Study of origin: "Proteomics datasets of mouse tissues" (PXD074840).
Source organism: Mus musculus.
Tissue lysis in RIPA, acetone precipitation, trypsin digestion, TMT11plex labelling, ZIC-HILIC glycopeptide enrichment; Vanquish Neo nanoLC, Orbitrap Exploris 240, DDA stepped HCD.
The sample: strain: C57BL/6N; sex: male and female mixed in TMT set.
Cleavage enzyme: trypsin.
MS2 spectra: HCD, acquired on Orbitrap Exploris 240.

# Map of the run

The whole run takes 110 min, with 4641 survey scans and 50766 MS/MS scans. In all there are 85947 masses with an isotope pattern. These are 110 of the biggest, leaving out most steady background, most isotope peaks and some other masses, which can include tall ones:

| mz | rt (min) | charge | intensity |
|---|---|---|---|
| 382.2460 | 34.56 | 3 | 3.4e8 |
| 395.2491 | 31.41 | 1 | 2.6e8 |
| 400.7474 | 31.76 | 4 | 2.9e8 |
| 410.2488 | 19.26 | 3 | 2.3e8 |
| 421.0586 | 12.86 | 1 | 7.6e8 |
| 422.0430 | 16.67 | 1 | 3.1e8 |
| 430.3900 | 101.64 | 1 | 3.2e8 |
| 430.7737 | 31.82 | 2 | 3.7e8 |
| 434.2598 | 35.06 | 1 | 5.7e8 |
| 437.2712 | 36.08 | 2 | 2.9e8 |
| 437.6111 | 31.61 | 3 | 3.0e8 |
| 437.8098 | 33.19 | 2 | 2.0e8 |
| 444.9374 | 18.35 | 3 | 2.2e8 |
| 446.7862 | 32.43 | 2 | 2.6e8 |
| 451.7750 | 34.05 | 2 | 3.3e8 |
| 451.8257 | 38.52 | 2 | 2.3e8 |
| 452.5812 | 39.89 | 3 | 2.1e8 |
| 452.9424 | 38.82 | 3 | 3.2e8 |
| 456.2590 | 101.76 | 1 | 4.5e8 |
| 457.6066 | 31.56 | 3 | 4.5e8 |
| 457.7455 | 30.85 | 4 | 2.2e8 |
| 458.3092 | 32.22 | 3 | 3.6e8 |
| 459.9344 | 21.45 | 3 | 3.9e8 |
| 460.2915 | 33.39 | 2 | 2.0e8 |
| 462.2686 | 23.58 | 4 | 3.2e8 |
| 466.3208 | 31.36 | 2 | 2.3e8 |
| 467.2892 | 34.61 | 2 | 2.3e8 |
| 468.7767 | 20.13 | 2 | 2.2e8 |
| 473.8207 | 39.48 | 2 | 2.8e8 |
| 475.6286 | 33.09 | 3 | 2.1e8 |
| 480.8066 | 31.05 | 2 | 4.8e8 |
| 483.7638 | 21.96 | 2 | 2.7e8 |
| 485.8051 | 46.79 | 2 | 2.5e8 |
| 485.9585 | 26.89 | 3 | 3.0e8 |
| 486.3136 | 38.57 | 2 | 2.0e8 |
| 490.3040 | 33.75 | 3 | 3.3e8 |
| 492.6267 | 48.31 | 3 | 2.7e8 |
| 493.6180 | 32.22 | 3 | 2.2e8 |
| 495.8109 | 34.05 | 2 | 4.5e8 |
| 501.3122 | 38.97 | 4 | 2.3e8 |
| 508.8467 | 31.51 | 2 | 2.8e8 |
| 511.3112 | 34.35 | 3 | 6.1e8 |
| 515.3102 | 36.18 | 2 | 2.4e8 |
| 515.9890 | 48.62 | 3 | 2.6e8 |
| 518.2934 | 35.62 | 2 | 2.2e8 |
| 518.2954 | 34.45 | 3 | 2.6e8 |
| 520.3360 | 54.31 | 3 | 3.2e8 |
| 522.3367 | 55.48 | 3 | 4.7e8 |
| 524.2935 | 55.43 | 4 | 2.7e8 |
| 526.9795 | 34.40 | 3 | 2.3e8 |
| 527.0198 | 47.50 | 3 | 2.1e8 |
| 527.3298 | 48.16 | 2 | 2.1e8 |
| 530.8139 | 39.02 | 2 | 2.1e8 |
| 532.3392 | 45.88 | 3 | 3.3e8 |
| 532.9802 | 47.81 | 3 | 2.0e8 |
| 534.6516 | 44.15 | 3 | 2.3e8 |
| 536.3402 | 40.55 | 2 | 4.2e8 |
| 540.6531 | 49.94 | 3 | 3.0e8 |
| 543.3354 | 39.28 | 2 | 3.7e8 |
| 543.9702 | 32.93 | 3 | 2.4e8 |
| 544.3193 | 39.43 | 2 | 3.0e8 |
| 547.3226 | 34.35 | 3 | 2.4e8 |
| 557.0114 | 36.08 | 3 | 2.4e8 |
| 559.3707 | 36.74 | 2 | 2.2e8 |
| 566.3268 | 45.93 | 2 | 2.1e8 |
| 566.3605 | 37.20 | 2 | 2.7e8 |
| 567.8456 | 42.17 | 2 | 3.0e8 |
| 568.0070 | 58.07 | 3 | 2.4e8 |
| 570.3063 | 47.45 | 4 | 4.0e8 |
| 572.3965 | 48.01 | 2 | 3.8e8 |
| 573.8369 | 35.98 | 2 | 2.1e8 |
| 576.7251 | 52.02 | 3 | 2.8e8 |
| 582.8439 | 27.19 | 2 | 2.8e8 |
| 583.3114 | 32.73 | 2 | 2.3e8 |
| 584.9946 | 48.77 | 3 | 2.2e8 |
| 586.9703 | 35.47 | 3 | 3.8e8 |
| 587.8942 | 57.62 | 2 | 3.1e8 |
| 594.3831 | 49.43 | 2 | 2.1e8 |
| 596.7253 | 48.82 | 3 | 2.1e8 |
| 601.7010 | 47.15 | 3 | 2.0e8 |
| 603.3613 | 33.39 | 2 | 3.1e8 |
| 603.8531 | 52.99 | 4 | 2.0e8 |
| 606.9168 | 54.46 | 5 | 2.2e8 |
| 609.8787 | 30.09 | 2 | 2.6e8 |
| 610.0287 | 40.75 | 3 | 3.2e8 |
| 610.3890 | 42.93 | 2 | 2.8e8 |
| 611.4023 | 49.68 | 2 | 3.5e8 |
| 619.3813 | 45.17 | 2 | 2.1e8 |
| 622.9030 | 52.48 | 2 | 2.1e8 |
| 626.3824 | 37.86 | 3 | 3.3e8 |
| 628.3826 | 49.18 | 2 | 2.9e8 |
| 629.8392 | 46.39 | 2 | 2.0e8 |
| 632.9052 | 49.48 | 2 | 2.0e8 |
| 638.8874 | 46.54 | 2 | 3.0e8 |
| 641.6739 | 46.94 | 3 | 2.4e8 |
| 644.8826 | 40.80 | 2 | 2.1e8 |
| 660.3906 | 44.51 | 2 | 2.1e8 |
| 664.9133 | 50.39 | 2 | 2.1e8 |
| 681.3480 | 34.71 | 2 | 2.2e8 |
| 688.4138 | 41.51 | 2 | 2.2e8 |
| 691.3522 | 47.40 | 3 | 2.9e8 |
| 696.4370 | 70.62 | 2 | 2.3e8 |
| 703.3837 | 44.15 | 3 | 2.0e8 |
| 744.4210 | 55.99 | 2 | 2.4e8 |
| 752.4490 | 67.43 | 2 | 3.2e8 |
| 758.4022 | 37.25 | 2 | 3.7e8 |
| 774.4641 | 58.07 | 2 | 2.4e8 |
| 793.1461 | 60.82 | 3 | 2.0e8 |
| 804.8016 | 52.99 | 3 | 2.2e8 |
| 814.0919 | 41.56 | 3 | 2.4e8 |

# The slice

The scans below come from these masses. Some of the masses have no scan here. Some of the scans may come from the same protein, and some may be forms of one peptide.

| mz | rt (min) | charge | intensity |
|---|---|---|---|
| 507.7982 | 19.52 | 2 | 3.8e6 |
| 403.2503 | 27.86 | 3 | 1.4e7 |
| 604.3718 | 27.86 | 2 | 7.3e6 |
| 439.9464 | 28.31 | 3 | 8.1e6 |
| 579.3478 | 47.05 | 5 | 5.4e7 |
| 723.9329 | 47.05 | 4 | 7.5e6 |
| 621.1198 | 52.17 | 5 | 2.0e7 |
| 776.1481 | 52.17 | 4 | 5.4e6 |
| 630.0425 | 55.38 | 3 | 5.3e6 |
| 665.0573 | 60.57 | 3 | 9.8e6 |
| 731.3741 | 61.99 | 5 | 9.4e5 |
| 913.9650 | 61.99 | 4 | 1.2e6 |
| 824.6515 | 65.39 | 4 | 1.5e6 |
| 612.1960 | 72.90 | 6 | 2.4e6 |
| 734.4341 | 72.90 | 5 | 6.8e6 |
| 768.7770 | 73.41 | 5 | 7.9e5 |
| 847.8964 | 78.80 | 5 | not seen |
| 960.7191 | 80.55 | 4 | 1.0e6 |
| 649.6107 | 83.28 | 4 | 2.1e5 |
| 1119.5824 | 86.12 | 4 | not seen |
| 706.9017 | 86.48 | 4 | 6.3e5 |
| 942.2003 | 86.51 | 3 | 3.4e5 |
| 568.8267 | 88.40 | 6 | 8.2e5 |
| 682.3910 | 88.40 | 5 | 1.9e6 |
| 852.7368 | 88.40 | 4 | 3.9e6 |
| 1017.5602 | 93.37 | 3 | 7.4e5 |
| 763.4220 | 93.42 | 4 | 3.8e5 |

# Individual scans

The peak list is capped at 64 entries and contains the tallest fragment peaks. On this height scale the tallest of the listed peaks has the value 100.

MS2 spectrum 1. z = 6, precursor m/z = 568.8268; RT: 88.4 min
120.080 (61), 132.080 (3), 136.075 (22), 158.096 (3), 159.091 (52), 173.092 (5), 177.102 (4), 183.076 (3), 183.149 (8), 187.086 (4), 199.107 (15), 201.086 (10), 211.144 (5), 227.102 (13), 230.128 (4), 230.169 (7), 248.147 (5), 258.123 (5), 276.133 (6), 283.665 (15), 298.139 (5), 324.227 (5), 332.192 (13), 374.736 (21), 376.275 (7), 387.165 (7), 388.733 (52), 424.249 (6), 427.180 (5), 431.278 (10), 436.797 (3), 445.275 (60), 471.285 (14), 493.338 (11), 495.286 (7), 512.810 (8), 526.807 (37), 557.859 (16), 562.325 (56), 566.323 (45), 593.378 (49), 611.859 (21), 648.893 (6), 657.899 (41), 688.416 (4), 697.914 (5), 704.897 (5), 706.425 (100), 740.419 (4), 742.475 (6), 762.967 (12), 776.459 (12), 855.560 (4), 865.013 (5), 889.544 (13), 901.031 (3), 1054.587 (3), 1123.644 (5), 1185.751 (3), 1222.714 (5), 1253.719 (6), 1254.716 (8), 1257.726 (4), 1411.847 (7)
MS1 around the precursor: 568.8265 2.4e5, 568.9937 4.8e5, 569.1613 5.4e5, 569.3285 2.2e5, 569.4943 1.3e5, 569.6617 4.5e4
Peptide: [+229.1629]-GHAAPILYAVWAEAGFLPEAELLNLRK[+229.1629]
Confidence: almost certain
Other contenders: nothing close
Peak annotations: 120.08 imm F, 136.08 imm Y, 159.09 imm W, 173.09 int AE-CO, 183.08 int AE-H2O, 183.15 int PI-CO, 199.11 int PE-CO, 201.09 int AE, 211.14 int PI, 227.10 int PE, 230.13 int WA-CO, 230.17 cleaved tag, 248.15 b3(2+), 258.12 int WA, 276.13 int AGF, 283.67 b4(2+), 298.14 int PEA, 324.23 int PIL, 332.19 b5(2+), 376.28 y1, 387.17 int WAE, 388.73 b6(2+), 424.25 b2, 427.18 int PEAE, 436.80 y5(2+), 445.28 b7(2+), 471.29 y10(3+), 493.34 y6(2+), 495.29 b3, 526.81 b8(2+), 557.86 y7(2+), 562.33 b9(2+), 566.32 b4, 593.38 y8(2+), 611.86 b10(2+), 648.89 y9-H2O(2+), 657.90 y9(2+), 697.91 y10-NH3(2+), 704.90 b11(2+), 706.43 y10(2+), 740.42 b12(2+), 742.48 y4-NH3, 762.97 y11(2+), 776.46 b6, 855.56 y5-NH3, 865.01 y13(2+), 889.54 b7, 1123.64 b9, 1185.75 y8, 1222.71 b10, 1411.85 y10

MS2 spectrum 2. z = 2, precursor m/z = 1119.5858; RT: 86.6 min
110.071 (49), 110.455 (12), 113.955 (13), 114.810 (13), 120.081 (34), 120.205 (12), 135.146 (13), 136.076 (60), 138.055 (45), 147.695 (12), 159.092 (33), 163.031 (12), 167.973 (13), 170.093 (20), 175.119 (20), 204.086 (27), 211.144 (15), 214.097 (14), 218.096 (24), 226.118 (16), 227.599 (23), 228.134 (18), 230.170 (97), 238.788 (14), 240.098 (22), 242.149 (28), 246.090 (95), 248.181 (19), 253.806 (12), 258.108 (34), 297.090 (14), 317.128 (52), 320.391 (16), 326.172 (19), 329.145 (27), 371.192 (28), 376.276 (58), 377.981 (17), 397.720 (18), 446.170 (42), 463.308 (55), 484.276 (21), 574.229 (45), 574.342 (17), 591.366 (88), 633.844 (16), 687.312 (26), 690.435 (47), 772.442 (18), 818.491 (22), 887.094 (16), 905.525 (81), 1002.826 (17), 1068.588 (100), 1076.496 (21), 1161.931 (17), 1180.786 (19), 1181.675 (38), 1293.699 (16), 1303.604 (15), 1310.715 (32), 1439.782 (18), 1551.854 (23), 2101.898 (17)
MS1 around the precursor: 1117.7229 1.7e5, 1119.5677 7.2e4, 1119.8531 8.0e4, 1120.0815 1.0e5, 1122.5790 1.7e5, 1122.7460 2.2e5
Peptide: NMAEQIIQEIYSQVQSK[+229.1629]
Confidence: almost certain
Other contenders: nothing close
Peak annotations: 136.08 imm Y, 218.10 a2, 228.13 int QV, 230.17 cleaved tag, 240.10 int EQ-H2O, 242.15 int QI, 246.09 b2, 258.11 int EQ, 317.13 b3, 329.15 int AEQ, 371.19 int EQI, 376.28 y1, 446.17 b4, 463.31 y2, 484.28 int EQII, 574.23 b5, 574.34 y3-NH3, 591.37 y3, 687.31 b6, 690.44 y4, 818.49 y5, 905.53 y6, 1068.59 y7, 1181.68 y8, 1293.70 y9-NH3, 1310.72 y9, 1551.85 y11

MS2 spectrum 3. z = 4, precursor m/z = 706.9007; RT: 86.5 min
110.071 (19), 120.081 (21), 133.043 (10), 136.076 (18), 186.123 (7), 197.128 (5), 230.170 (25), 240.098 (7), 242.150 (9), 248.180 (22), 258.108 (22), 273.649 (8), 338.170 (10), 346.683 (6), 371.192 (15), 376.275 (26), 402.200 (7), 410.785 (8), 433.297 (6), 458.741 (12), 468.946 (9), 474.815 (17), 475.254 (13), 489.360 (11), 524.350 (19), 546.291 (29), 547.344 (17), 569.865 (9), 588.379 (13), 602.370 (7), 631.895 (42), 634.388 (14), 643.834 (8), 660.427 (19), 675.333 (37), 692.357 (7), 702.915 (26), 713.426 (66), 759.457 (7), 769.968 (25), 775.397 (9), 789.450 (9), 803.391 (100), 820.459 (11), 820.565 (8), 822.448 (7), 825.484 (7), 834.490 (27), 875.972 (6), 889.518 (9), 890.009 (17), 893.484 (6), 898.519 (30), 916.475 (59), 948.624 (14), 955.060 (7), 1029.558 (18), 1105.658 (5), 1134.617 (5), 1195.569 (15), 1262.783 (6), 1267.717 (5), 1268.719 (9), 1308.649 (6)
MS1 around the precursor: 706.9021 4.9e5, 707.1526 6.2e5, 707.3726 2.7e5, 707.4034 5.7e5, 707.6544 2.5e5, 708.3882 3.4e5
Peptide: [+229.1629]-NMAEQIIQEIYSQVQSK[+229.1629]K[+229.1629]
Confidence: almost certain
Other contenders: nothing close
Peak annotations: 136.08 imm Y, 230.17 cleaved tag, 240.10 int EQ-H2O, 242.15 int QI, 258.11 int EQ, 371.19 int EQI, 376.28 y1, 410.79 y3(2+), 474.82 y4(2+), 475.25 b2, 524.35 y5(2+), 546.29 b3, 588.38 y6(2+), 631.90 y7(2+), 675.33 b4, 713.43 y8(2+), 769.97 y9(2+), 775.40 a5, 803.39 b5, 820.57 y3, 825.48 y10-H2O(2+), 834.49 y10(2+), 889.52 y11-H2O(2+), 890.01 y11-NH3(2+), 898.52 y11(2+), 916.48 b6, 948.62 y4, 955.06 y12(2+), 1029.56 b7, 1262.78 y7

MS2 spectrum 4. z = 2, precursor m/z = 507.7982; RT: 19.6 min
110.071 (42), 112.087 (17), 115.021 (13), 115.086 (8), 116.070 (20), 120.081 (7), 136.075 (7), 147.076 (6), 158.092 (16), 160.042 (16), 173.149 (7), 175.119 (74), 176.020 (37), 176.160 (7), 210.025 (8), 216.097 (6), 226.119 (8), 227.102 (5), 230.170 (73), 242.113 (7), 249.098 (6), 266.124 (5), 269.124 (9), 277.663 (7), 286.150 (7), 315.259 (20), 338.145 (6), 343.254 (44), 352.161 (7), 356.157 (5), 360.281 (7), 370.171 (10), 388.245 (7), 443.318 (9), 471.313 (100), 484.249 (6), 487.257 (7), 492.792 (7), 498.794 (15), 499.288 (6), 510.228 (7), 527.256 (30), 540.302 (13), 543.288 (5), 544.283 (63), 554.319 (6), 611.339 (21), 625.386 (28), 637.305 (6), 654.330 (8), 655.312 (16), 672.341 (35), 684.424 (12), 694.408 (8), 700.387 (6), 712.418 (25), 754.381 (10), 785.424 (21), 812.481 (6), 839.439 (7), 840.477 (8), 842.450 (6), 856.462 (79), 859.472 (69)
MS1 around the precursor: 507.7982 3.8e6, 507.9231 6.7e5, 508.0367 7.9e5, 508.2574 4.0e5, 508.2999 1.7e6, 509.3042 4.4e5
Peptide: [+229.1629]-LQPGSQR
Confidence: more likely than not
Other contenders: nothing close
Peak annotations: 112.09 imm R-NH3, 158.09 y1-NH3, 175.12 y1, 216.10 int SQ, 226.12 int QP, 230.17 cleaved tag, 242.11 int PGS, 286.15 y2-NH3, 315.26 a1, 343.25 b1, 370.17 int QPGS, 443.32 a2, 471.31 b2, 498.79 prec-H2O(2+), 499.29 prec-NH3(2+), 527.26 y5-NH3, 544.28 y5, 625.39 b4, 654.33 y6-H2O, 655.31 y6-NH3, 672.34 y6, 684.42 a5, 694.41 b5-H2O, 712.42 b5, 812.48 a6, 840.48 b6

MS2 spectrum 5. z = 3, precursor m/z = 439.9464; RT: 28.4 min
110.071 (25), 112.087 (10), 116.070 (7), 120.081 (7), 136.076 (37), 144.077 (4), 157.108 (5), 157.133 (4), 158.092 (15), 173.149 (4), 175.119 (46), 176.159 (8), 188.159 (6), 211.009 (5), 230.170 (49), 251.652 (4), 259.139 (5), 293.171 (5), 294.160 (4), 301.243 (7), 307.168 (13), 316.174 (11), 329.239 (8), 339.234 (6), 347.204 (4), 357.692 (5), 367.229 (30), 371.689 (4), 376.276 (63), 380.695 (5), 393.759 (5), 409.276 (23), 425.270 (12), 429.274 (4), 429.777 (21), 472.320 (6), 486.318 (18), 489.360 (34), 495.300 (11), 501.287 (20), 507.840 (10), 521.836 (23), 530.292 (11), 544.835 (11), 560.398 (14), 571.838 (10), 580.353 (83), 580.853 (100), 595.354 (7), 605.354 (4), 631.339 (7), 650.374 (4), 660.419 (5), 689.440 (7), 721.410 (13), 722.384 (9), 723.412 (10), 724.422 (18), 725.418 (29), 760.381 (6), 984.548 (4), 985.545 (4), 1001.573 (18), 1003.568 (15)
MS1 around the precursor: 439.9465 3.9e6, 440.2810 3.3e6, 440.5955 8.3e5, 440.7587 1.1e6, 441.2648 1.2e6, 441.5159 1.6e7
Peptide: [+229.1629]-VGDK[+229.1629]IATR
Confidence: almost certain
Other contenders: nothing close
Peak annotations: 112.09 imm R-NH3, 157.11 y1-H2O, 158.09 y1-NH3, 175.12 y1, 230.17 cleaved tag, 259.14 y2-NH3, 301.24 a1, 329.24 b1, 347.20 y3, 409.28 y5(2+), 429.78 b4(2+), 486.32 b5(2+), 495.30 y7(2+), 501.29 b3, 521.84 b6(2+)

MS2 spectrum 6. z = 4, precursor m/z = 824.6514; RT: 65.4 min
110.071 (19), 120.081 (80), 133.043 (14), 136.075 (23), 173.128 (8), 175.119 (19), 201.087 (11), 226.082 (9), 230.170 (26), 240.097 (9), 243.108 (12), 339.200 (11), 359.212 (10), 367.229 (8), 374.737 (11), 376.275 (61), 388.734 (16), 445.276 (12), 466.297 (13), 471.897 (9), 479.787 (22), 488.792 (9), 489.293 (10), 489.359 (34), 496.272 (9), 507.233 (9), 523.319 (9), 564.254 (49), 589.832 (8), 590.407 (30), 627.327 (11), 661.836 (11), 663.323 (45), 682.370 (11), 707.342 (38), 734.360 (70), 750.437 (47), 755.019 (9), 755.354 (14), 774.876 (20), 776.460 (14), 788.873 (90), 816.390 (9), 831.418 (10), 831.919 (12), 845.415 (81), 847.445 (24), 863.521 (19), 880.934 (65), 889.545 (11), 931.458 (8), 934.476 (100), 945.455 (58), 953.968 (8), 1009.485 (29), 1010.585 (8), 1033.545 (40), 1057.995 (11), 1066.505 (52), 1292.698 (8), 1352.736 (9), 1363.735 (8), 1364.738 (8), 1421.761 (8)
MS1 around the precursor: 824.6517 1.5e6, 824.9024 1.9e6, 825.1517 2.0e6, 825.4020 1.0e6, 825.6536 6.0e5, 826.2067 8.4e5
Peptide: [+229.1629]-EHPDRFIEC[+57.0215]YIAEQNMVSIAVGC[+57.0215]ATR
Confidence: almost certain
Other contenders: nothing close
Peak annotations: 110.07 imm H, 120.08 imm F, 133.04 imm C(cam), 136.08 imm Y, 175.12 y1, 201.09 int AE, 230.17 cleaved tag, 243.11 int QN, 359.21 b1, 471.90 b9(3+), 496.27 b2, 507.23 y4, 564.25 y5, 627.33 b8(2+), 663.32 y6, 707.34 b9(2+), 734.36 y7, 755.02 b16(3+), 755.35 b16(3+)+i, 788.87 b10(2+), 845.42 b11(2+), 847.45 y8, 880.93 b12(2+), 934.48 y9, 945.46 b13(2+), 1009.49 b14(2+), 1033.55 y10, 1058.00 b15-NH3(2+), 1066.51 b15(2+)

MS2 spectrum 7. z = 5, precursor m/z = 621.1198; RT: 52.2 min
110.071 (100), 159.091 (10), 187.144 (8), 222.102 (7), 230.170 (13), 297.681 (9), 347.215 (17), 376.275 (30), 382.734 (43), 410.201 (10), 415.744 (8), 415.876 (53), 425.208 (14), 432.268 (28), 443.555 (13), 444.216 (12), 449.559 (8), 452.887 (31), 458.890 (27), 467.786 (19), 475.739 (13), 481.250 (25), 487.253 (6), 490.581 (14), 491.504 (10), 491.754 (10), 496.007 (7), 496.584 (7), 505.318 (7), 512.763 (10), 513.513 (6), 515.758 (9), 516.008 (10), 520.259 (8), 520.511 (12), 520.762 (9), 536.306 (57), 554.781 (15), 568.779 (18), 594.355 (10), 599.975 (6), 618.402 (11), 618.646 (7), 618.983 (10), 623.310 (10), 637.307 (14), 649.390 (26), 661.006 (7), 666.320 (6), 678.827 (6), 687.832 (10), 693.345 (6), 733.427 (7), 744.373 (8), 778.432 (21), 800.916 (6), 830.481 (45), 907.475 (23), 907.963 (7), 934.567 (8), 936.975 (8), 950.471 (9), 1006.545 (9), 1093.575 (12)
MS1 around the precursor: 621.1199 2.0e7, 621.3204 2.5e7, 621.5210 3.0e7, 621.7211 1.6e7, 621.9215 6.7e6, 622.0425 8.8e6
Peptide: [+229.1629]-RC[+57.0215]EAFGWHTIIVDGHSVEELC[+57.0215]K[+229.1629]
Confidence: almost certain
Other contenders: nothing close
Peak annotations: 110.07 imm H, 159.09 imm W, 230.17 cleaved tag, 376.28 y1, 425.21 b8(3+), 458.89 b9(3+), 475.74 b6(2+), 496.58 b10(3+), 536.31 y2, 568.78 b7(2+), 637.31 b8(2+), 649.39 y3, 678.83 b9-H2O(2+), 687.83 b9(2+), 744.37 b10(2+), 778.43 y4, 800.92 b11(2+), 907.48 y5, 907.96 b13(2+), 950.47 b6, 1006.55 y6, 1093.58 y7
Likely co-fragmented peptide: [+229.1629]-LNHVAVAVPDLEK[+229.1629] [z=3] - 505.32 y2, 594.36 b3, 618.40 y3, 733.43 y4, 830.48 y5, 934.57 b7

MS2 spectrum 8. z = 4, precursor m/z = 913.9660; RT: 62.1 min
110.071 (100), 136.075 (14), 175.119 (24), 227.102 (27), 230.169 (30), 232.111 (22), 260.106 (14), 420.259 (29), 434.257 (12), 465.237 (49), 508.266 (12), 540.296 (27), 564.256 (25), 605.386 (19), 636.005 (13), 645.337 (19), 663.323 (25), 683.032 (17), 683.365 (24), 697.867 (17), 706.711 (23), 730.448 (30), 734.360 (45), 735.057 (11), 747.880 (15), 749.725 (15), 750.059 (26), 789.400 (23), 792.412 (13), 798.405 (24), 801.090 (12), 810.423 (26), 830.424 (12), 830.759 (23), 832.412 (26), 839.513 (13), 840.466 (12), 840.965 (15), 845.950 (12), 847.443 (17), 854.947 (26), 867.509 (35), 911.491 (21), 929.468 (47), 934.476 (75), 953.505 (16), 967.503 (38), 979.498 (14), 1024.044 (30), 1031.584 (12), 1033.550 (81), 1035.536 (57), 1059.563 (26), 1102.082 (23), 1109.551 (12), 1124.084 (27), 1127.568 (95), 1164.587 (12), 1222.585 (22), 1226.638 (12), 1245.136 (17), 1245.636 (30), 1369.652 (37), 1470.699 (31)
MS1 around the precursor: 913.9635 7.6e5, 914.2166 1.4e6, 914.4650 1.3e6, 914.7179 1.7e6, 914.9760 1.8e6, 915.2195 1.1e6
Compared with scan 6, the neutral mass is about 357.26 Da heavier. Recurring here: scan 6's y1, y5, y6, y7, y8, y9 and y10. Moved by the same mass, divided by the ion's charge: that scan's b10(2+) to 967.50 (b11(2+) here), b11(2+) to 1024.04 (b12(2+) here), b12(2+) to 1059.56 (b13(2+) here), b13(2+) to 1124.08 (b14(2+) here), b15(2+) to 1245.14 (b16(2+) here).
Peptide: [+229.1629]-K[+229.1629]EHPDRFIEC[+57.0215]YIAEQNMVSIAVGC[+57.0215]ATR
Confidence: almost certain
Other contenders: nothing close
Peak annotations: 110.07 imm H, 136.08 imm Y, 175.12 y1, 230.17 cleaved tag, 508.27 y10-H2O(2+), 564.26 y5, 645.34 b11(3+), 663.32 y6, 683.03 b12(3+), 683.37 b12(3+)+i, 706.71 b13(3+), 734.36 y7, 749.73 b14(3+), 750.06 b14(3+)+i, 792.41 b15(3+), 830.42 b16(3+), 830.76 b16(3+)+i, 847.44 y8, 934.48 y9, 967.50 b11(2+), 1024.04 b12(2+), 1033.55 y10, 1059.56 b13(2+), 1124.08 b14(2+), 1164.59 y11, 1245.14 b16(2+), 1245.64 b16(2+)+i

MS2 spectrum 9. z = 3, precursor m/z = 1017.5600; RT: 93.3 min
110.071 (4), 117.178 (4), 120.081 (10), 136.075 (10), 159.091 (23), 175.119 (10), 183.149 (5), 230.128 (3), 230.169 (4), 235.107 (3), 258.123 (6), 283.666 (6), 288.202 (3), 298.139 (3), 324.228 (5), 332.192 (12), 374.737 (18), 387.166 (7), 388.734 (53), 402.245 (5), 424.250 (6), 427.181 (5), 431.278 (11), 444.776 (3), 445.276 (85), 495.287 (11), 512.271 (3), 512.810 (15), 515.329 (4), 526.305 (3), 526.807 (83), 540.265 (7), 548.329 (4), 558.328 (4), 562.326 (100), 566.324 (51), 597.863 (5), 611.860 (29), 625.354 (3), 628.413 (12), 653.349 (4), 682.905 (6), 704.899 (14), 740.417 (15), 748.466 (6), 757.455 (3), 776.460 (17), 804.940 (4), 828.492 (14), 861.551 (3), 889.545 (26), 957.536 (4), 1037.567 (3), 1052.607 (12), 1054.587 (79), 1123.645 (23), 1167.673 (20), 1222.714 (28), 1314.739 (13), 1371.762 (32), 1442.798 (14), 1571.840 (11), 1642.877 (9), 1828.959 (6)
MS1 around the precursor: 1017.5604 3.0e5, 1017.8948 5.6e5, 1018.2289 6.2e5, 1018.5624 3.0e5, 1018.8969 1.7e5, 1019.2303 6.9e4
Relative to scan 1, this peptide measures about 357.26 Da lighter. The peaks in common include that scan's b7(2+), b8(2+), b9, b9(2+), b10, b10(2+), b11(2+) and b12(2+). Moved by the same mass: scan 1's y8 to 828.49 (y7 here), y10 to 1054.59 (y9 here).
Peptide: [+229.1629]-GHAAPILYAVWAEAGFLPEAELLNLR
Confidence: almost certain
Other contenders: nothing close
Peak annotations: 110.07 imm H, 120.08 imm F, 136.08 imm Y, 159.09 imm W, 175.12 y1, 230.13 int WA-CO, 230.17 cleaved tag, 235.11 int YA, 258.12 int WA, 283.67 b4(2+), 288.20 y2, 298.14 int PEA, 324.23 int PIL, 332.19 b5(2+), 387.17 int WAE, 388.73 b6(2+), 402.25 y3, 424.25 b2, 427.18 int PEAE, 445.28 b7(2+), 495.29 b3, 515.33 y4, 526.81 b8(2+), 540.27 int PEAEL, 558.33 int PILYA, 562.33 b9(2+), 566.32 b4, 611.86 b10(2+), 628.41 y5, 653.35 int PEAELL, 704.90 b11(2+), 740.42 b12(2+), 748.47 a6, 757.46 y6, 776.46 b6, 804.94 b13(2+), 828.49 y7, 861.55 a7, 889.55 b7, 957.54 y8, 1037.57 y9-NH3, 1052.61 b8, 1054.59 y9, 1123.65 b9, 1167.67 y10, 1222.71 b10, 1314.74 y11, 1371.76 y12, 1442.80 y13, 1571.84 y14, 1642.88 y15, 1828.96 y16

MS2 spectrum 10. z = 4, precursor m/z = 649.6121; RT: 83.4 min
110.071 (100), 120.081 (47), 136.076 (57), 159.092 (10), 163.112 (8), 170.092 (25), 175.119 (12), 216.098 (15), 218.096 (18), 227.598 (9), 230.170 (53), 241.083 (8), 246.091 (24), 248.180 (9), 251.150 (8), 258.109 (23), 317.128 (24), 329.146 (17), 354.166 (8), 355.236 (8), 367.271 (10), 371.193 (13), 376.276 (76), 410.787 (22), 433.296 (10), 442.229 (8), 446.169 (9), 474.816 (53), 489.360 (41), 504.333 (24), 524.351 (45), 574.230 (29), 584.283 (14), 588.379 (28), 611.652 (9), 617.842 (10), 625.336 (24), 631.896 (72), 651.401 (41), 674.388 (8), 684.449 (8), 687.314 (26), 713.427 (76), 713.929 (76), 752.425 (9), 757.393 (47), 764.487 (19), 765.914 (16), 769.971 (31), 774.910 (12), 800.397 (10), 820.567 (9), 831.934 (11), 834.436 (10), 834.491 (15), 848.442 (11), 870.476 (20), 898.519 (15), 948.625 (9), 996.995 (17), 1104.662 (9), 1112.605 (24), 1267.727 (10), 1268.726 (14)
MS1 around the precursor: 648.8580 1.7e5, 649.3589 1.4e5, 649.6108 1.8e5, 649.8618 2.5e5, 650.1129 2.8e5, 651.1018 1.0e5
Relative to scan 3, the neutral mass is about 229.15 Da lighter. Recurring here: scan 3's y4(2+), y5(2+), y6(2+), y7(2+), y8(2+), y9(2+), y10(2+) and y11(2+). Moved by the same mass: that scan's b3 to 317.13, b4 to 446.17, b5 to 574.23, b6 to 687.31, b7 to 800.40.
Peptide: NMAEQIIQEIYSQVQSK[+229.1629]K[+229.1629]
Confidence: almost certain
Other contenders: nothing close
Peak annotations: 136.08 imm Y, 216.10 int SQ, 218.10 a2, 230.17 cleaved tag, 246.09 b2, 258.11 int EQ, 317.13 b3, 329.15 int AEQ, 355.24 int QII, 367.27 y2(2+), 371.19 int EQI, 376.28 y1, 410.79 y3(2+), 442.23 int AEQI, 446.17 b4, 474.82 y4(2+), 524.35 y5(2+), 574.23 b5, 588.38 y6(2+), 631.90 y7(2+), 687.31 b6, 713.43 y8(2+), 713.93 y8(2+)+i, 769.97 y9(2+), 800.40 b7, 820.57 y3, 834.49 y10(2+), 898.52 y11(2+), 948.63 y4

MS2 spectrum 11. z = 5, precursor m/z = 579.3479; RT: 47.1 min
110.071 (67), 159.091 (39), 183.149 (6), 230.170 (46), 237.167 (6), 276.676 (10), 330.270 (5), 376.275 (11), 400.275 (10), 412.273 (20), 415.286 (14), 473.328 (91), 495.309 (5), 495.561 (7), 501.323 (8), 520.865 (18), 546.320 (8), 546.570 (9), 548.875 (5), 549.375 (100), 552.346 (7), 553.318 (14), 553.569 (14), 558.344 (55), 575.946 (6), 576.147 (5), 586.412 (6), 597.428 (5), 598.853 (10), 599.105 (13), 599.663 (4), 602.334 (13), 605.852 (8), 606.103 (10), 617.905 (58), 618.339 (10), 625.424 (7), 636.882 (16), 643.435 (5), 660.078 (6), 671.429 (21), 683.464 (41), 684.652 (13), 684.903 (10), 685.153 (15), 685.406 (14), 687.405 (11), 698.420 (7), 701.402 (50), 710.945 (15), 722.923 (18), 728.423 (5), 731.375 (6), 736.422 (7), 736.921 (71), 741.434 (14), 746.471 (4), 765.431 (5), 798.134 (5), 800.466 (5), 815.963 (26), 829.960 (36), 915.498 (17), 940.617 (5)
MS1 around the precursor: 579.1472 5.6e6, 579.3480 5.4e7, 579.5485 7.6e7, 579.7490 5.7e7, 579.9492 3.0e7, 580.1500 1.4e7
Peptide: [+229.1629]-GITGIEDK[+229.1629]EAWHGK[+229.1629]PLPK[+229.1629]
Confidence: almost certain
Other contenders: nothing close
Peak annotations: 110.07 imm H, 159.09 imm W, 230.17 cleaved tag, 237.17 y2(2+), 376.28 y1, 400.28 b2, 412.27 y7(3+), 415.29 int GK[+229.1629], 473.33 y2, 501.32 b3, 520.87 y5(2+), 549.38 y6(2+), 552.35 int HGK[+229.1629], 558.34 b4, 575.95 prec-NH3(5+), 576.15 prec-NH3(5+)+i, 586.41 y3, 602.33 int EDK[+229.1629], 617.91 y7(2+), 618.34 b13(3+), 625.42 int GK[+229.1629]PL, 636.88 b8(2+), 643.44 a5, 660.08 y11(3+), 671.43 b5, 683.46 y4, 698.42 y12(3+), 701.40 b9(2+), 710.95 y8(2+), 731.38 int EDK[+229.1629]E, 736.92 b10(2+), 741.43 y13(3+), 798.13 y15(3+), 800.47 b6, 829.96 b11(2+), 915.50 b7

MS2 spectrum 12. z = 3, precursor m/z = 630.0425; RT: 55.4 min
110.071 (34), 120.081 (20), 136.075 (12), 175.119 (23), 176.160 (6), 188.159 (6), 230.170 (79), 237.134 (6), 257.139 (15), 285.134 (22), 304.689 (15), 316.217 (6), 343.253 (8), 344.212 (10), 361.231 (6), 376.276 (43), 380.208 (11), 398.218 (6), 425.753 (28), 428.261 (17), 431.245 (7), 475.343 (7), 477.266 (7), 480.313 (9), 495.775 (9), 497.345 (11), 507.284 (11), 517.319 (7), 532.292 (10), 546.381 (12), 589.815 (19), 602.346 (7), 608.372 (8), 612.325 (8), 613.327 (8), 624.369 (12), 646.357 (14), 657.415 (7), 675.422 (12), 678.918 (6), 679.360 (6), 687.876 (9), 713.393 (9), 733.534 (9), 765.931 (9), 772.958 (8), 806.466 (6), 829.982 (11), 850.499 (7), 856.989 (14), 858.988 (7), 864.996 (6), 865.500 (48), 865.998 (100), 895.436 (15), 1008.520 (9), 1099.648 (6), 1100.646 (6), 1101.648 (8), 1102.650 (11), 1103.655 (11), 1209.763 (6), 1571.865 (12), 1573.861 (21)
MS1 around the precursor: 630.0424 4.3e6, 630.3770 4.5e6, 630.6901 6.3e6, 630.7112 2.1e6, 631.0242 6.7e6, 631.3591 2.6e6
Peptide: [+229.1629]-NSTFSELFK[+229.1629]K[+229.1629]
Confidence: almost certain
Other contenders: nothing close
Peak annotations: 120.08 imm F, 230.17 cleaved tag, 316.22 a1, 344.21 b1, 376.28 y1, 431.25 b2, 497.35 y4(2+), 532.29 b3, 624.37 prec-NH3(3+), 678.92 y7(2+), 679.36 b4, 733.53 y2, 772.96 y9(2+), 895.44 b6, 1008.52 b7, 1209.76 y6
Likely co-fragmented peptide: [+229.1629]-IHQIEYAMEAVK[+229.1629] [z=3] - 475.34 y2, 480.31 b2, 546.38 y3, 608.37 b3, 675.42 y4, 806.47 y5, 850.50 b5

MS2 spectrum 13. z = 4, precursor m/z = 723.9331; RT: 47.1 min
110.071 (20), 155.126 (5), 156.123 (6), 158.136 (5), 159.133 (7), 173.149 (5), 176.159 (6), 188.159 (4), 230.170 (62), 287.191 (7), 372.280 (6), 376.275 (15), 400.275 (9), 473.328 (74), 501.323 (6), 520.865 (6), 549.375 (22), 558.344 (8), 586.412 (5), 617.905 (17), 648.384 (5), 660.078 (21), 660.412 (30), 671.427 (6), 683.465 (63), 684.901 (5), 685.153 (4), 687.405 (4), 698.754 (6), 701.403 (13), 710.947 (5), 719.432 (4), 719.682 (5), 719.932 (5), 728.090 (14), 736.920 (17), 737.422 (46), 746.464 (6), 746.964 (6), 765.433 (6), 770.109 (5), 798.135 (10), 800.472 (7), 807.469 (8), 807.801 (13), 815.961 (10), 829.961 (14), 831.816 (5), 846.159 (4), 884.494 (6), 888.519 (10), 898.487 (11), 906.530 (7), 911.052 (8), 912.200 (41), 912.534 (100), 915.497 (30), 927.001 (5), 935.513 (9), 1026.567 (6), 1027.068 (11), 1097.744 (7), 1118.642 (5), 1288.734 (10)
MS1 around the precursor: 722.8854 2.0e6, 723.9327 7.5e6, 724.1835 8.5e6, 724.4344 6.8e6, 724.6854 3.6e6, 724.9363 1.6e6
The same neutral mass as scan 11, in a different charge state and at about the same time. Shared peaks include that scan's y3, y4, y5(2+), y6(2+), y7(2+), y8(2+), y11(3+) and y15(3+).
Peptide: [+229.1629]-GITGIEDK[+229.1629]EAWHGK[+229.1629]PLPK[+229.1629]
Confidence: almost certain
Other contenders: nothing close
Peak annotations: 110.07 imm H, 230.17 cleaved tag, 287.19 b1, 372.28 a2, 376.28 y1, 400.28 b2, 473.33 y2, 501.32 b3, 520.87 y5(2+), 549.38 y6(2+), 558.34 b4, 586.41 y3, 617.91 y7(2+), 660.08 y11(3+), 660.41 y11(3+)+i, 671.43 b5, 683.47 y4, 701.40 b9(2+), 710.95 y8(2+), 719.43 prec-H2O(4+), 719.68 prec-NH3(4+), 719.93 prec-NH3(4+)+i, 736.92 b10(2+), 737.42 b14(3+), 746.46 y9(2+), 746.96 y9(2+)+i, 798.14 y15(3+), 800.47 b6, 807.47 b16(3+), 807.80 b16(3+)+i, 829.96 b11(2+), 831.82 y16(3+), 898.49 b12(2+), 915.50 b7, 927.00 b13(2+), 1097.74 y6

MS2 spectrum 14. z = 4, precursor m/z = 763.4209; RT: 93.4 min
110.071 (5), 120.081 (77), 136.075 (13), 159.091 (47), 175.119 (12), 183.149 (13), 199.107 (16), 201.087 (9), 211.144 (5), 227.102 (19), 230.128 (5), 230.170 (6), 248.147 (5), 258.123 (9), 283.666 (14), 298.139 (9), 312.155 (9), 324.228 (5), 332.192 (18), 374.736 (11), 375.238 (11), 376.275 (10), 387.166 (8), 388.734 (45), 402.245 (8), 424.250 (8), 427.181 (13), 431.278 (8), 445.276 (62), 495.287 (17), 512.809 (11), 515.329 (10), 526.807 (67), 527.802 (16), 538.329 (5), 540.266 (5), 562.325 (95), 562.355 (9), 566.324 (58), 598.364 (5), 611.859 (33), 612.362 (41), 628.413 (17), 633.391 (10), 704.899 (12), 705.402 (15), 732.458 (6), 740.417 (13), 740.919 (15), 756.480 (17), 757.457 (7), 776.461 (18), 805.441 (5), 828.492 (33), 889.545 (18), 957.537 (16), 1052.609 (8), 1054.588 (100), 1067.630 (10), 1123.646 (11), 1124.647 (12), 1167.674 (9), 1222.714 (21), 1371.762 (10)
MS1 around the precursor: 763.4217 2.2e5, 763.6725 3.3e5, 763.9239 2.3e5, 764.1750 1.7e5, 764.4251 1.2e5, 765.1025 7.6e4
The same neutral mass as scan 9, in a different charge state and at about the same time. The peaks in common include that scan's y4, y5, y6, y7, y8, y9, y10 and y12.
Peptide: [+229.1629]-GHAAPILYAVWAEAGFLPEAELLNLR
Confidence: almost certain
Other contenders: nothing close
Peak annotations: 110.07 imm H, 120.08 imm F, 136.08 imm Y, 159.09 imm W, 175.12 y1, 183.15 int PI-CO, 199.11 int PE-CO, 201.09 int AE, 211.14 int PI, 227.10 int PE, 230.13 int WA-CO, 230.17 cleaved tag, 248.15 b3(2+), 258.12 int WA, 283.67 b4(2+), 298.14 int PEA, 324.23 int PIL, 332.19 b5(2+), 387.17 int WAE, 388.73 b6(2+), 402.25 y3, 424.25 b2, 427.18 int PEAE, 445.28 b7(2+), 495.29 b3, 515.33 y4, 526.81 b8(2+), 527.80 y9(2+), 538.33 a4, 540.27 int PEAEL, 562.33 b9(2+), 566.32 b4, 611.86 b10(2+), 612.36 b10(2+)+i, 628.41 y5, 704.90 b11(2+), 705.40 b11(2+)+i, 740.42 b12(2+), 740.92 b12(2+)+i, 757.46 y6, 776.46 b6, 828.49 y7, 889.55 b7, 957.54 y8, 1052.61 b8, 1054.59 y9, 1123.65 b9, 1124.65 b9+i, 1167.67 y10, 1222.71 b10, 1371.76 y12

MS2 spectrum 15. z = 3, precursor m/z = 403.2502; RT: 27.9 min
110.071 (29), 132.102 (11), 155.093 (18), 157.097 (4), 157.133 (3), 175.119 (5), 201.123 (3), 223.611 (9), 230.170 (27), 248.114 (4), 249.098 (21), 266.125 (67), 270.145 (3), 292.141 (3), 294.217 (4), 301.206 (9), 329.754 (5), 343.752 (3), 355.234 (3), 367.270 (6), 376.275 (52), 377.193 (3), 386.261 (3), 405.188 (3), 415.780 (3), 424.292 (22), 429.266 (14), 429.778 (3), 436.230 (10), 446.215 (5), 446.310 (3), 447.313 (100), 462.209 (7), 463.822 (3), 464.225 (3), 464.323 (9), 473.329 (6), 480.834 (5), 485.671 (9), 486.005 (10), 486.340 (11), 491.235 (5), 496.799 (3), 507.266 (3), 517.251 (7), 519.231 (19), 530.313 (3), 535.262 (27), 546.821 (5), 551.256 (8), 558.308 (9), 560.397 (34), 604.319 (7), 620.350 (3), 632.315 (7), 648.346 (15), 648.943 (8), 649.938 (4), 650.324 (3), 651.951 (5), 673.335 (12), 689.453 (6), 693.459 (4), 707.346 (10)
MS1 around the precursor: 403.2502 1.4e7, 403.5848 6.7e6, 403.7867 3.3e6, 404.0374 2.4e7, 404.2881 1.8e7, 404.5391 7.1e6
Peptide: HQPTAIIAK[+229.1629]
Confidence: almost certain
Other contenders: nothing close
Peak annotations: 110.07 imm H, 223.61 b4-H2O(2+), 230.17 cleaved tag, 248.11 b2-H2O, 249.10 b2-NH3, 266.13 b2, 270.15 int PTA, 376.28 y1, 436.23 a4, 446.22 b4-H2O, 447.31 y2, 464.23 b4, 507.27 a5, 517.25 b5-H2O, 535.26 b5, 560.40 y3, 620.35 a6, 648.35 b6

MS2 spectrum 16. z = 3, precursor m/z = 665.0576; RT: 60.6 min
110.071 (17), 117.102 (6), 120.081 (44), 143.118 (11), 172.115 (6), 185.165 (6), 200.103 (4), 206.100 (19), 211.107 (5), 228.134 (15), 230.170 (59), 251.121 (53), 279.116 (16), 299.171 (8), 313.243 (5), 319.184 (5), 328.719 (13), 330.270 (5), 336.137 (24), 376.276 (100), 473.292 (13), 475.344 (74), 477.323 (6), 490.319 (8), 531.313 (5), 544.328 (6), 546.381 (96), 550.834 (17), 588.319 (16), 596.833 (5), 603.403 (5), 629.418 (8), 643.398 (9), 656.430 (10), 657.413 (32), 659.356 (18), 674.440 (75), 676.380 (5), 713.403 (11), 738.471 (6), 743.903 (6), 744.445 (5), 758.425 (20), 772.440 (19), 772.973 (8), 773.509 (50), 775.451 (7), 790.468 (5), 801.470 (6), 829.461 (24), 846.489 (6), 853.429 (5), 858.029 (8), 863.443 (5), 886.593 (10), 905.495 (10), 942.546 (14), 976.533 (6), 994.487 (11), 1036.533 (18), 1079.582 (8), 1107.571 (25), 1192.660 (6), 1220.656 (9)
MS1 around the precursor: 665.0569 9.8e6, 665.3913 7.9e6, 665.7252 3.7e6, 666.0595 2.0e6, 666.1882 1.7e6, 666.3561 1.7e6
Peptide: MFGIDK[+229.1629]DAIVQAVK[+229.1629]
Confidence: almost certain
Other contenders: nothing close
Peak annotations: 120.08 imm F, 200.10 int QA, 228.13 int VQ, 230.17 cleaved tag, 251.12 a2, 279.12 b2, 299.17 int VQA, 336.14 b3, 376.28 y1, 473.29 int DK[+229.1629], 475.34 y2, 544.33 int K[+229.1629]DA, 546.38 y3, 588.32 int DK[+229.1629]D, 643.40 int GIDK[+229.1629], 656.43 y4-H2O, 657.41 y4-NH3, 659.36 int DK[+229.1629]DA, 674.44 y4, 772.97 y10(2+), 773.51 y5, 858.03 y12(2+), 886.59 y6, 1036.53 b7, 1079.58 a8, 1107.57 b8, 1192.66 a9, 1220.66 b9

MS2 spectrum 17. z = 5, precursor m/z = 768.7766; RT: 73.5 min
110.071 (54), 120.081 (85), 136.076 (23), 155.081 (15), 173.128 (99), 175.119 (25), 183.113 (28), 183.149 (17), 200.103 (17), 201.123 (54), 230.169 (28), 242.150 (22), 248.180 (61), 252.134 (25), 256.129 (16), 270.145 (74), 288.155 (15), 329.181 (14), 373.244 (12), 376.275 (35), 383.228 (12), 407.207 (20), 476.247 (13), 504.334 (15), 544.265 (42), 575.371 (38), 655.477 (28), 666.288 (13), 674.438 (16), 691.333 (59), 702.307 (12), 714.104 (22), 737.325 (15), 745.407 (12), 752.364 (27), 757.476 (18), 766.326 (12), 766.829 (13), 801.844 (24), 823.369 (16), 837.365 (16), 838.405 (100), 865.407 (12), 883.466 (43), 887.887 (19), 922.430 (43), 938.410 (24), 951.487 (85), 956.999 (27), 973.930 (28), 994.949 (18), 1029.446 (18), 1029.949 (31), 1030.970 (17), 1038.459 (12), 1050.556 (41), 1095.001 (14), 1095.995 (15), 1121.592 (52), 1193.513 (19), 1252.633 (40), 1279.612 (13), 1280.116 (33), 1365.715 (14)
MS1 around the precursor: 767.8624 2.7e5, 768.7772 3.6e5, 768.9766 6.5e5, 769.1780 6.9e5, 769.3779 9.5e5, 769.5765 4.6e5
Peptide: [+229.1629]-ISSIQATTAAGSGHPTSC[+57.0215]C[+57.0215]SAAEIMAVLFFHTMR
Confidence: highly likely
Other contenders: nothing close
Peak annotations: 110.07 imm H, 120.08 imm F, 175.12 y1, 200.10 int AAG, 230.17 cleaved tag, 270.15 int SSI-H2O, 288.16 int SSI, 329.18 int SIQ, 407.21 y3, 476.25 y7(2+), 544.27 y4, 691.33 y5, 838.41 y6, 951.49 y7, 1050.56 y8, 1121.59 y9, 1252.63 y10, 1365.72 y11

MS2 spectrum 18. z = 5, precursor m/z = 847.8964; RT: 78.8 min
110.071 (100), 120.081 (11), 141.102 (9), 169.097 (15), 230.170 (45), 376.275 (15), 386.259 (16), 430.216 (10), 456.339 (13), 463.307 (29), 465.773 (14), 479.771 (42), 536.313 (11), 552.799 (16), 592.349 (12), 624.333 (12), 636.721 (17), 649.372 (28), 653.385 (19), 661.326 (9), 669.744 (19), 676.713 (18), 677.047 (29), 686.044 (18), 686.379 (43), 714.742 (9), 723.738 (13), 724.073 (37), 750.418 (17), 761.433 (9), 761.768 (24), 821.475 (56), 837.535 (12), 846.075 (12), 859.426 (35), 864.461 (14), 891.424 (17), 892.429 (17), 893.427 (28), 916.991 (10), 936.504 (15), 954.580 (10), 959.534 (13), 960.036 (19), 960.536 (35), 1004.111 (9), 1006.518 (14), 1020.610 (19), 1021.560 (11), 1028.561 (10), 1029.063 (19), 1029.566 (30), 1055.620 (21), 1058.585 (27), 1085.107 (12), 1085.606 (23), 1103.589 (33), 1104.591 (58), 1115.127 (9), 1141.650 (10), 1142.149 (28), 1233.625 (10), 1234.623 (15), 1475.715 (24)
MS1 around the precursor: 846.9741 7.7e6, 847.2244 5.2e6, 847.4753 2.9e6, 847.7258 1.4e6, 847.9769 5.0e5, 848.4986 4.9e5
Peptide: no confident match
Some peaks fit a peptide that may have been co-isolated: [+229.1629]-LIC[+57.0215]C[+57.0215]DILDVLDK[+229.1629]HLIPAANTGESK[+229.1629] [z=4] - 376.28 y1, 456.34 b2, 463.31 y2, 592.35 y3, 649.37 y4, 750.42 y5, 864.46 y6, 891.42 b5, 1103.59 y9

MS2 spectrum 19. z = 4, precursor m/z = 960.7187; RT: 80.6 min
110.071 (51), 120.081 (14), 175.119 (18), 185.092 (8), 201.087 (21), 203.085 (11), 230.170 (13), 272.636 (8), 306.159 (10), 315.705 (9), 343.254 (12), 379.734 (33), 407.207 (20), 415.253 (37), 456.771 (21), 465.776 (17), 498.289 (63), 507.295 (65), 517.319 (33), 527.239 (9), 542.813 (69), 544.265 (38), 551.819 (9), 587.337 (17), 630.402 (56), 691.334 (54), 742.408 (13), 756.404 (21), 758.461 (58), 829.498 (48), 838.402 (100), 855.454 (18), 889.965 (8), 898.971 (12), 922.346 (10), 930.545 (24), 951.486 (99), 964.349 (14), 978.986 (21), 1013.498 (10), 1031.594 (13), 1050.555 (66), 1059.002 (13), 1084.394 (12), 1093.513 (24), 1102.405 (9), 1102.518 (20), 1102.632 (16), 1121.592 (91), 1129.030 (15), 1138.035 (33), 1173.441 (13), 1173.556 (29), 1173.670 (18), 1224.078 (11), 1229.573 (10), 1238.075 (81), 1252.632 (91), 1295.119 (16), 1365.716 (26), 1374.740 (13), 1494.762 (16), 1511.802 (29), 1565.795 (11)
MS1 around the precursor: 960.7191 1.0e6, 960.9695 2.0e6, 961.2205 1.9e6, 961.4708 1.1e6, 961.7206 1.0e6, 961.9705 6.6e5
The same neutral mass as scan 17, at another charge, but 7 min later. Shared peaks include scan 17's y4, y5, y6, y7, y8, y9, y10 and y11.
Peptide: [+229.1629]-ISSIQATTAAGSGHPTSC[+57.0215]C[+57.0215]SAAEIMAVLFFHTMR
Confidence: almost certain
Other contenders: nothing close
Peak annotations: 110.07 imm H, 120.08 imm F, 175.12 y1, 201.09 int AE, 203.09 int MA, 230.17 cleaved tag, 272.64 y4(2+), 306.16 y2, 343.25 b1, 407.21 y3, 507.30 int VLFF, 517.32 b3, 527.24 y4-NH3, 544.27 y4, 630.40 b4, 691.33 y5, 756.40 b14(2+), 758.46 b5, 829.50 b6, 838.40 y6, 855.45 b16(2+), 889.97 b17-H2O(2+), 898.97 b17(2+), 930.55 b7, 951.49 y7, 978.99 b18(2+), 1031.59 b8, 1050.56 y8, 1059.00 b19(2+), 1093.51 b20-H2O(2+), 1102.52 b20(2+), 1102.63 b9, 1121.59 y9, 1129.03 b21-H2O(2+), 1138.04 b21(2+), 1173.56 b22(2+), 1173.67 b10, 1229.57 b23-NH3(2+), 1238.08 b23(2+), 1252.63 y10, 1365.72 y11, 1374.74 b13, 1494.76 y12, 1511.80 b14, 1565.80 y13

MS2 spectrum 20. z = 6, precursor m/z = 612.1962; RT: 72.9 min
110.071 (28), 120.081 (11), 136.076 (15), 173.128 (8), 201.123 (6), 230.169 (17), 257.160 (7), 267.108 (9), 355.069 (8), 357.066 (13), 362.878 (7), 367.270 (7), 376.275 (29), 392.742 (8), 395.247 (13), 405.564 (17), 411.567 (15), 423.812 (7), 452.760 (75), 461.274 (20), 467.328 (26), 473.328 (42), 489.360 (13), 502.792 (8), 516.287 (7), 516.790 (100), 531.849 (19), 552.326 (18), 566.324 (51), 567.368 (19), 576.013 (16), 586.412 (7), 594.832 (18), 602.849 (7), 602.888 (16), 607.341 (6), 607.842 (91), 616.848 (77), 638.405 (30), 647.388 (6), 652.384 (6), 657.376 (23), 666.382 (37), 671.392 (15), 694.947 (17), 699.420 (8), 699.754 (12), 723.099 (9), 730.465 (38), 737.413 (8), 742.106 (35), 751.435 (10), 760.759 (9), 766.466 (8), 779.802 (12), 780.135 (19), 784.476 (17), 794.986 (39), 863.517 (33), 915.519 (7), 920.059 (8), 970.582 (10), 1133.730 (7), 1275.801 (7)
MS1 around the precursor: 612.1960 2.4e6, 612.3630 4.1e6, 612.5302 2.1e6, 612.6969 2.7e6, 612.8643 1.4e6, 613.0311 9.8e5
Peptide: [+229.1629]-SK[+229.1629]DDQVTVIGAGVTLHEALAAAESLK[+229.1629]K[+229.1629]
Confidence: almost certain
Other contenders: nothing close
Peak annotations: 110.07 imm H, 173.13 int VT-CO, 201.12 int VT, 230.17 cleaved tag, 267.11 int HE, 367.27 y2(2+), 376.28 y1, 395.25 b3(2+), 423.81 y3(2+), 452.76 b4(2+), 467.33 y4(2+), 516.79 b5(2+), 531.85 y5(2+), 566.32 b6(2+), 567.37 y6(2+), 576.01 y12(3+), 602.89 y7(2+), 607.84 b7-H2O(2+), 616.85 b7(2+), 638.41 y8(2+), 647.39 y14(3+), 657.38 b8-H2O(2+), 666.38 b8(2+), 694.95 y9(2+), 699.42 y16(3+), 699.75 y16(3+)+i, 723.10 y17(3+), 730.47 y10(2+), 742.11 y18(3+), 751.44 b10(2+), 760.76 b18(3+), 779.80 y19(3+), 780.14 y19(3+)+i, 794.99 y11(2+), 863.52 y12(2+), 915.52 b14(2+), 920.06 y13(2+), 970.58 y14(2+), 1133.73 y6, 1275.80 y8

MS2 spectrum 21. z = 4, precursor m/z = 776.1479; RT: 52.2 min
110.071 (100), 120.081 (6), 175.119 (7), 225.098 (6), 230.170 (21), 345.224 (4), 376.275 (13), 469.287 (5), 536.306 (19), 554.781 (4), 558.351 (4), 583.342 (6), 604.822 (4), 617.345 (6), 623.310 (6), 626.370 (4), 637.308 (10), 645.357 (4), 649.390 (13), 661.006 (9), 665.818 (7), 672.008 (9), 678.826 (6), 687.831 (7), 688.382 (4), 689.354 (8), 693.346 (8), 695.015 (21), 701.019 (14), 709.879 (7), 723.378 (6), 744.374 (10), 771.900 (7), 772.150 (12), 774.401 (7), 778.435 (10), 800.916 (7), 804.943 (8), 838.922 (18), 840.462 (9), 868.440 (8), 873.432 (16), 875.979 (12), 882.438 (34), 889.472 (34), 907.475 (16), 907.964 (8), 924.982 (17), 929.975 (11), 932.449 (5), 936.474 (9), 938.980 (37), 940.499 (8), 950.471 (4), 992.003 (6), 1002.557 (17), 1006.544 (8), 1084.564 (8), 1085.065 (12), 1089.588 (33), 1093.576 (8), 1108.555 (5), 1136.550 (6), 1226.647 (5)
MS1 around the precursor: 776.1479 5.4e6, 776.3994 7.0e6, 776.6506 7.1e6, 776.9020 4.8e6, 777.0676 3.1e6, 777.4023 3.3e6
The same neutral mass as scan 7, in a different charge state and at about the same time. Recurring here: that scan's b13(2+), y1, y2, y3, y4, y5, y6 and y7.
Peptide: [+229.1629]-RC[+57.0215]EAFGWHTIIVDGHSVEELC[+57.0215]K[+229.1629]
Confidence: almost certain
Other contenders: nothing close
Peak annotations: 110.07 imm H, 120.08 imm F, 225.10 int HS, 230.17 cleaved tag, 376.28 y1, 536.31 y2, 637.31 b8(2+), 649.39 y3, 678.83 b9-H2O(2+), 687.83 b9(2+), 744.37 b10(2+), 778.44 y4, 800.92 b11(2+), 889.47 y5-H2O, 907.48 y5, 907.96 b13(2+), 936.47 b14(2+), 950.47 b6, 1006.54 y6, 1093.58 y7, 1108.56 a7, 1136.55 b7

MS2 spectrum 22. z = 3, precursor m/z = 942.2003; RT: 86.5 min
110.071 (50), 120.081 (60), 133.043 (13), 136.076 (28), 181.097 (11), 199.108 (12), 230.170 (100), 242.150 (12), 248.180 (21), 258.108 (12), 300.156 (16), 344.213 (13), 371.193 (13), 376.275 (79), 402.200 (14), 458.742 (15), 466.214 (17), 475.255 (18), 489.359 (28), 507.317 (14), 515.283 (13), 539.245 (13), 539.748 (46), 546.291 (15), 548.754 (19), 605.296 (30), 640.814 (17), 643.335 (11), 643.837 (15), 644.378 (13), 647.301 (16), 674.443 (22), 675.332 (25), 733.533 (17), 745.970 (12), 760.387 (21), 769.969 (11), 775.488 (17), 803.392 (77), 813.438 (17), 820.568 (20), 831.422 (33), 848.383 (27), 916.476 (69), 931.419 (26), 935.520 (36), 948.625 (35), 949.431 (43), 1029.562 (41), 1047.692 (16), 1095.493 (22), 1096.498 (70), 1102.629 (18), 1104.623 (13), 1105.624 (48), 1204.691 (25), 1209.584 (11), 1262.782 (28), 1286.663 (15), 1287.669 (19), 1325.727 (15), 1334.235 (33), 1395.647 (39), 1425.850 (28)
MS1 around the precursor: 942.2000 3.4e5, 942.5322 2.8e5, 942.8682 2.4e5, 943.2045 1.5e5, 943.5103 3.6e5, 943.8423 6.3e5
The same neutral mass as scan 3, at another charge and at about the same time. The peaks in common include that scan's b5, b6, b7, y1, y3, y4, y7 and y9(2+).
Peptide: [+229.1629]-NMAEQIIQEIYSQVQSK[+229.1629]K[+229.1629]
Confidence: almost certain
Other contenders: nothing close
Peak annotations: 136.08 imm Y, 230.17 cleaved tag, 344.21 b1, 371.19 int EQI, 376.28 y1, 475.26 b2, 546.29 b3, 675.33 b4, 733.53 y2, 769.97 y9(2+), 803.39 b5, 820.57 y3, 916.48 b6, 948.63 y4, 1029.56 b7, 1047.69 y5, 1262.78 y7, 1286.66 b9, 1287.67 b9+i, 1425.85 y8

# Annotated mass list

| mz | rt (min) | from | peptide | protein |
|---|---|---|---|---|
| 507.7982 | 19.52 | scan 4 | [+229.1629]-LQPGSQR (uncertain) | - |
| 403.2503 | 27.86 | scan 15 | HQPTAIIAK[+229.1629] | Tkt |
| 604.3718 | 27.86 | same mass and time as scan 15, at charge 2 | HQPTAIIAK[+229.1629] | Tkt |
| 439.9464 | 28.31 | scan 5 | [+229.1629]-VGDK[+229.1629]IATR | Tkt |
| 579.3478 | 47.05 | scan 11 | [+229.1629]-GITGIEDK[+229.1629]EAWHGK[+229.1629]PLPK[+229.1629] | Tkt |
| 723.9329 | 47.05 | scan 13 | [+229.1629]-GITGIEDK[+229.1629]EAWHGK[+229.1629]PLPK[+229.1629] | Tkt |
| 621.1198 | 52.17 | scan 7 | [+229.1629]-RC[+57.0215]EAFGWHTIIVDGHSVEELC[+57.0215]K[+229.1629] | Tkt |
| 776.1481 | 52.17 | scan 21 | [+229.1629]-RC[+57.0215]EAFGWHTIIVDGHSVEELC[+57.0215]K[+229.1629] | Tkt |
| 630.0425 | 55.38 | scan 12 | [+229.1629]-NSTFSELFK[+229.1629]K[+229.1629] | Tkt |
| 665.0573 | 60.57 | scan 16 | MFGIDK[+229.1629]DAIVQAVK[+229.1629] | Tkt |
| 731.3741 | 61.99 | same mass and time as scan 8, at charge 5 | [+229.1629]-K[+229.1629]EHPDRFIEC[+57.0215]YIAEQNMVSIAVGC[+57.0215]ATR | Tkt |
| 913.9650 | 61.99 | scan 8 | [+229.1629]-K[+229.1629]EHPDRFIEC[+57.0215]YIAEQNMVSIAVGC[+57.0215]ATR | Tkt |
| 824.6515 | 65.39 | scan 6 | [+229.1629]-EHPDRFIEC[+57.0215]YIAEQNMVSIAVGC[+57.0215]ATR | Tkt |
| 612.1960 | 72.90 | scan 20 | [+229.1629]-SK[+229.1629]DDQVTVIGAGVTLHEALAAAESLK[+229.1629]K[+229.1629] | Tkt |
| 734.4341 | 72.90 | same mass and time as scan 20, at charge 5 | [+229.1629]-SK[+229.1629]DDQVTVIGAGVTLHEALAAAESLK[+229.1629]K[+229.1629] | Tkt |
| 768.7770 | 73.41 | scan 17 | [+229.1629]-ISSIQATTAAGSGHPTSC[+57.0215]C[+57.0215]SAAEIMAVLFFHTMR | Tkt |
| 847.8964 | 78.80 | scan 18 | unlabelled | - |
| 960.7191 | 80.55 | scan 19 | [+229.1629]-ISSIQATTAAGSGHPTSC[+57.0215]C[+57.0215]SAAEIMAVLFFHTMR | Tkt |
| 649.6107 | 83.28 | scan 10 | NMAEQIIQEIYSQVQSK[+229.1629]K[+229.1629] | Tkt |
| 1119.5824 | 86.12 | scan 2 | NMAEQIIQEIYSQVQSK[+229.1629] | Tkt |
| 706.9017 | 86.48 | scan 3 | [+229.1629]-NMAEQIIQEIYSQVQSK[+229.1629]K[+229.1629] | Tkt |
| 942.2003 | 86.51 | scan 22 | [+229.1629]-NMAEQIIQEIYSQVQSK[+229.1629]K[+229.1629] | Tkt |
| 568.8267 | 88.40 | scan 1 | [+229.1629]-GHAAPILYAVWAEAGFLPEAELLNLRK[+229.1629] | Tkt |
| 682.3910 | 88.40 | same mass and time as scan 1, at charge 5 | [+229.1629]-GHAAPILYAVWAEAGFLPEAELLNLRK[+229.1629] | Tkt |
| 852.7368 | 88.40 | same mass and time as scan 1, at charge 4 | [+229.1629]-GHAAPILYAVWAEAGFLPEAELLNLRK[+229.1629] | Tkt |
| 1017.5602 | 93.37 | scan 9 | [+229.1629]-GHAAPILYAVWAEAGFLPEAELLNLR | Tkt |
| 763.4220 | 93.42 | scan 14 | [+229.1629]-GHAAPILYAVWAEAGFLPEAELLNLR | Tkt |

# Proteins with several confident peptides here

- Scans 1, 2, 3, 5, 6, 7, 8, 9, 10, 11, 12, 13, 14, 15, 16, 17, 19, 20, 21 and 22: 14 peptides of Transketolase (Tkt, P40142). These scans cover residues 24-57, 76-102, 205-226, 233-241, 247-282, 311-318, 344-379, 498-524 and 604-617 of its 623 residues.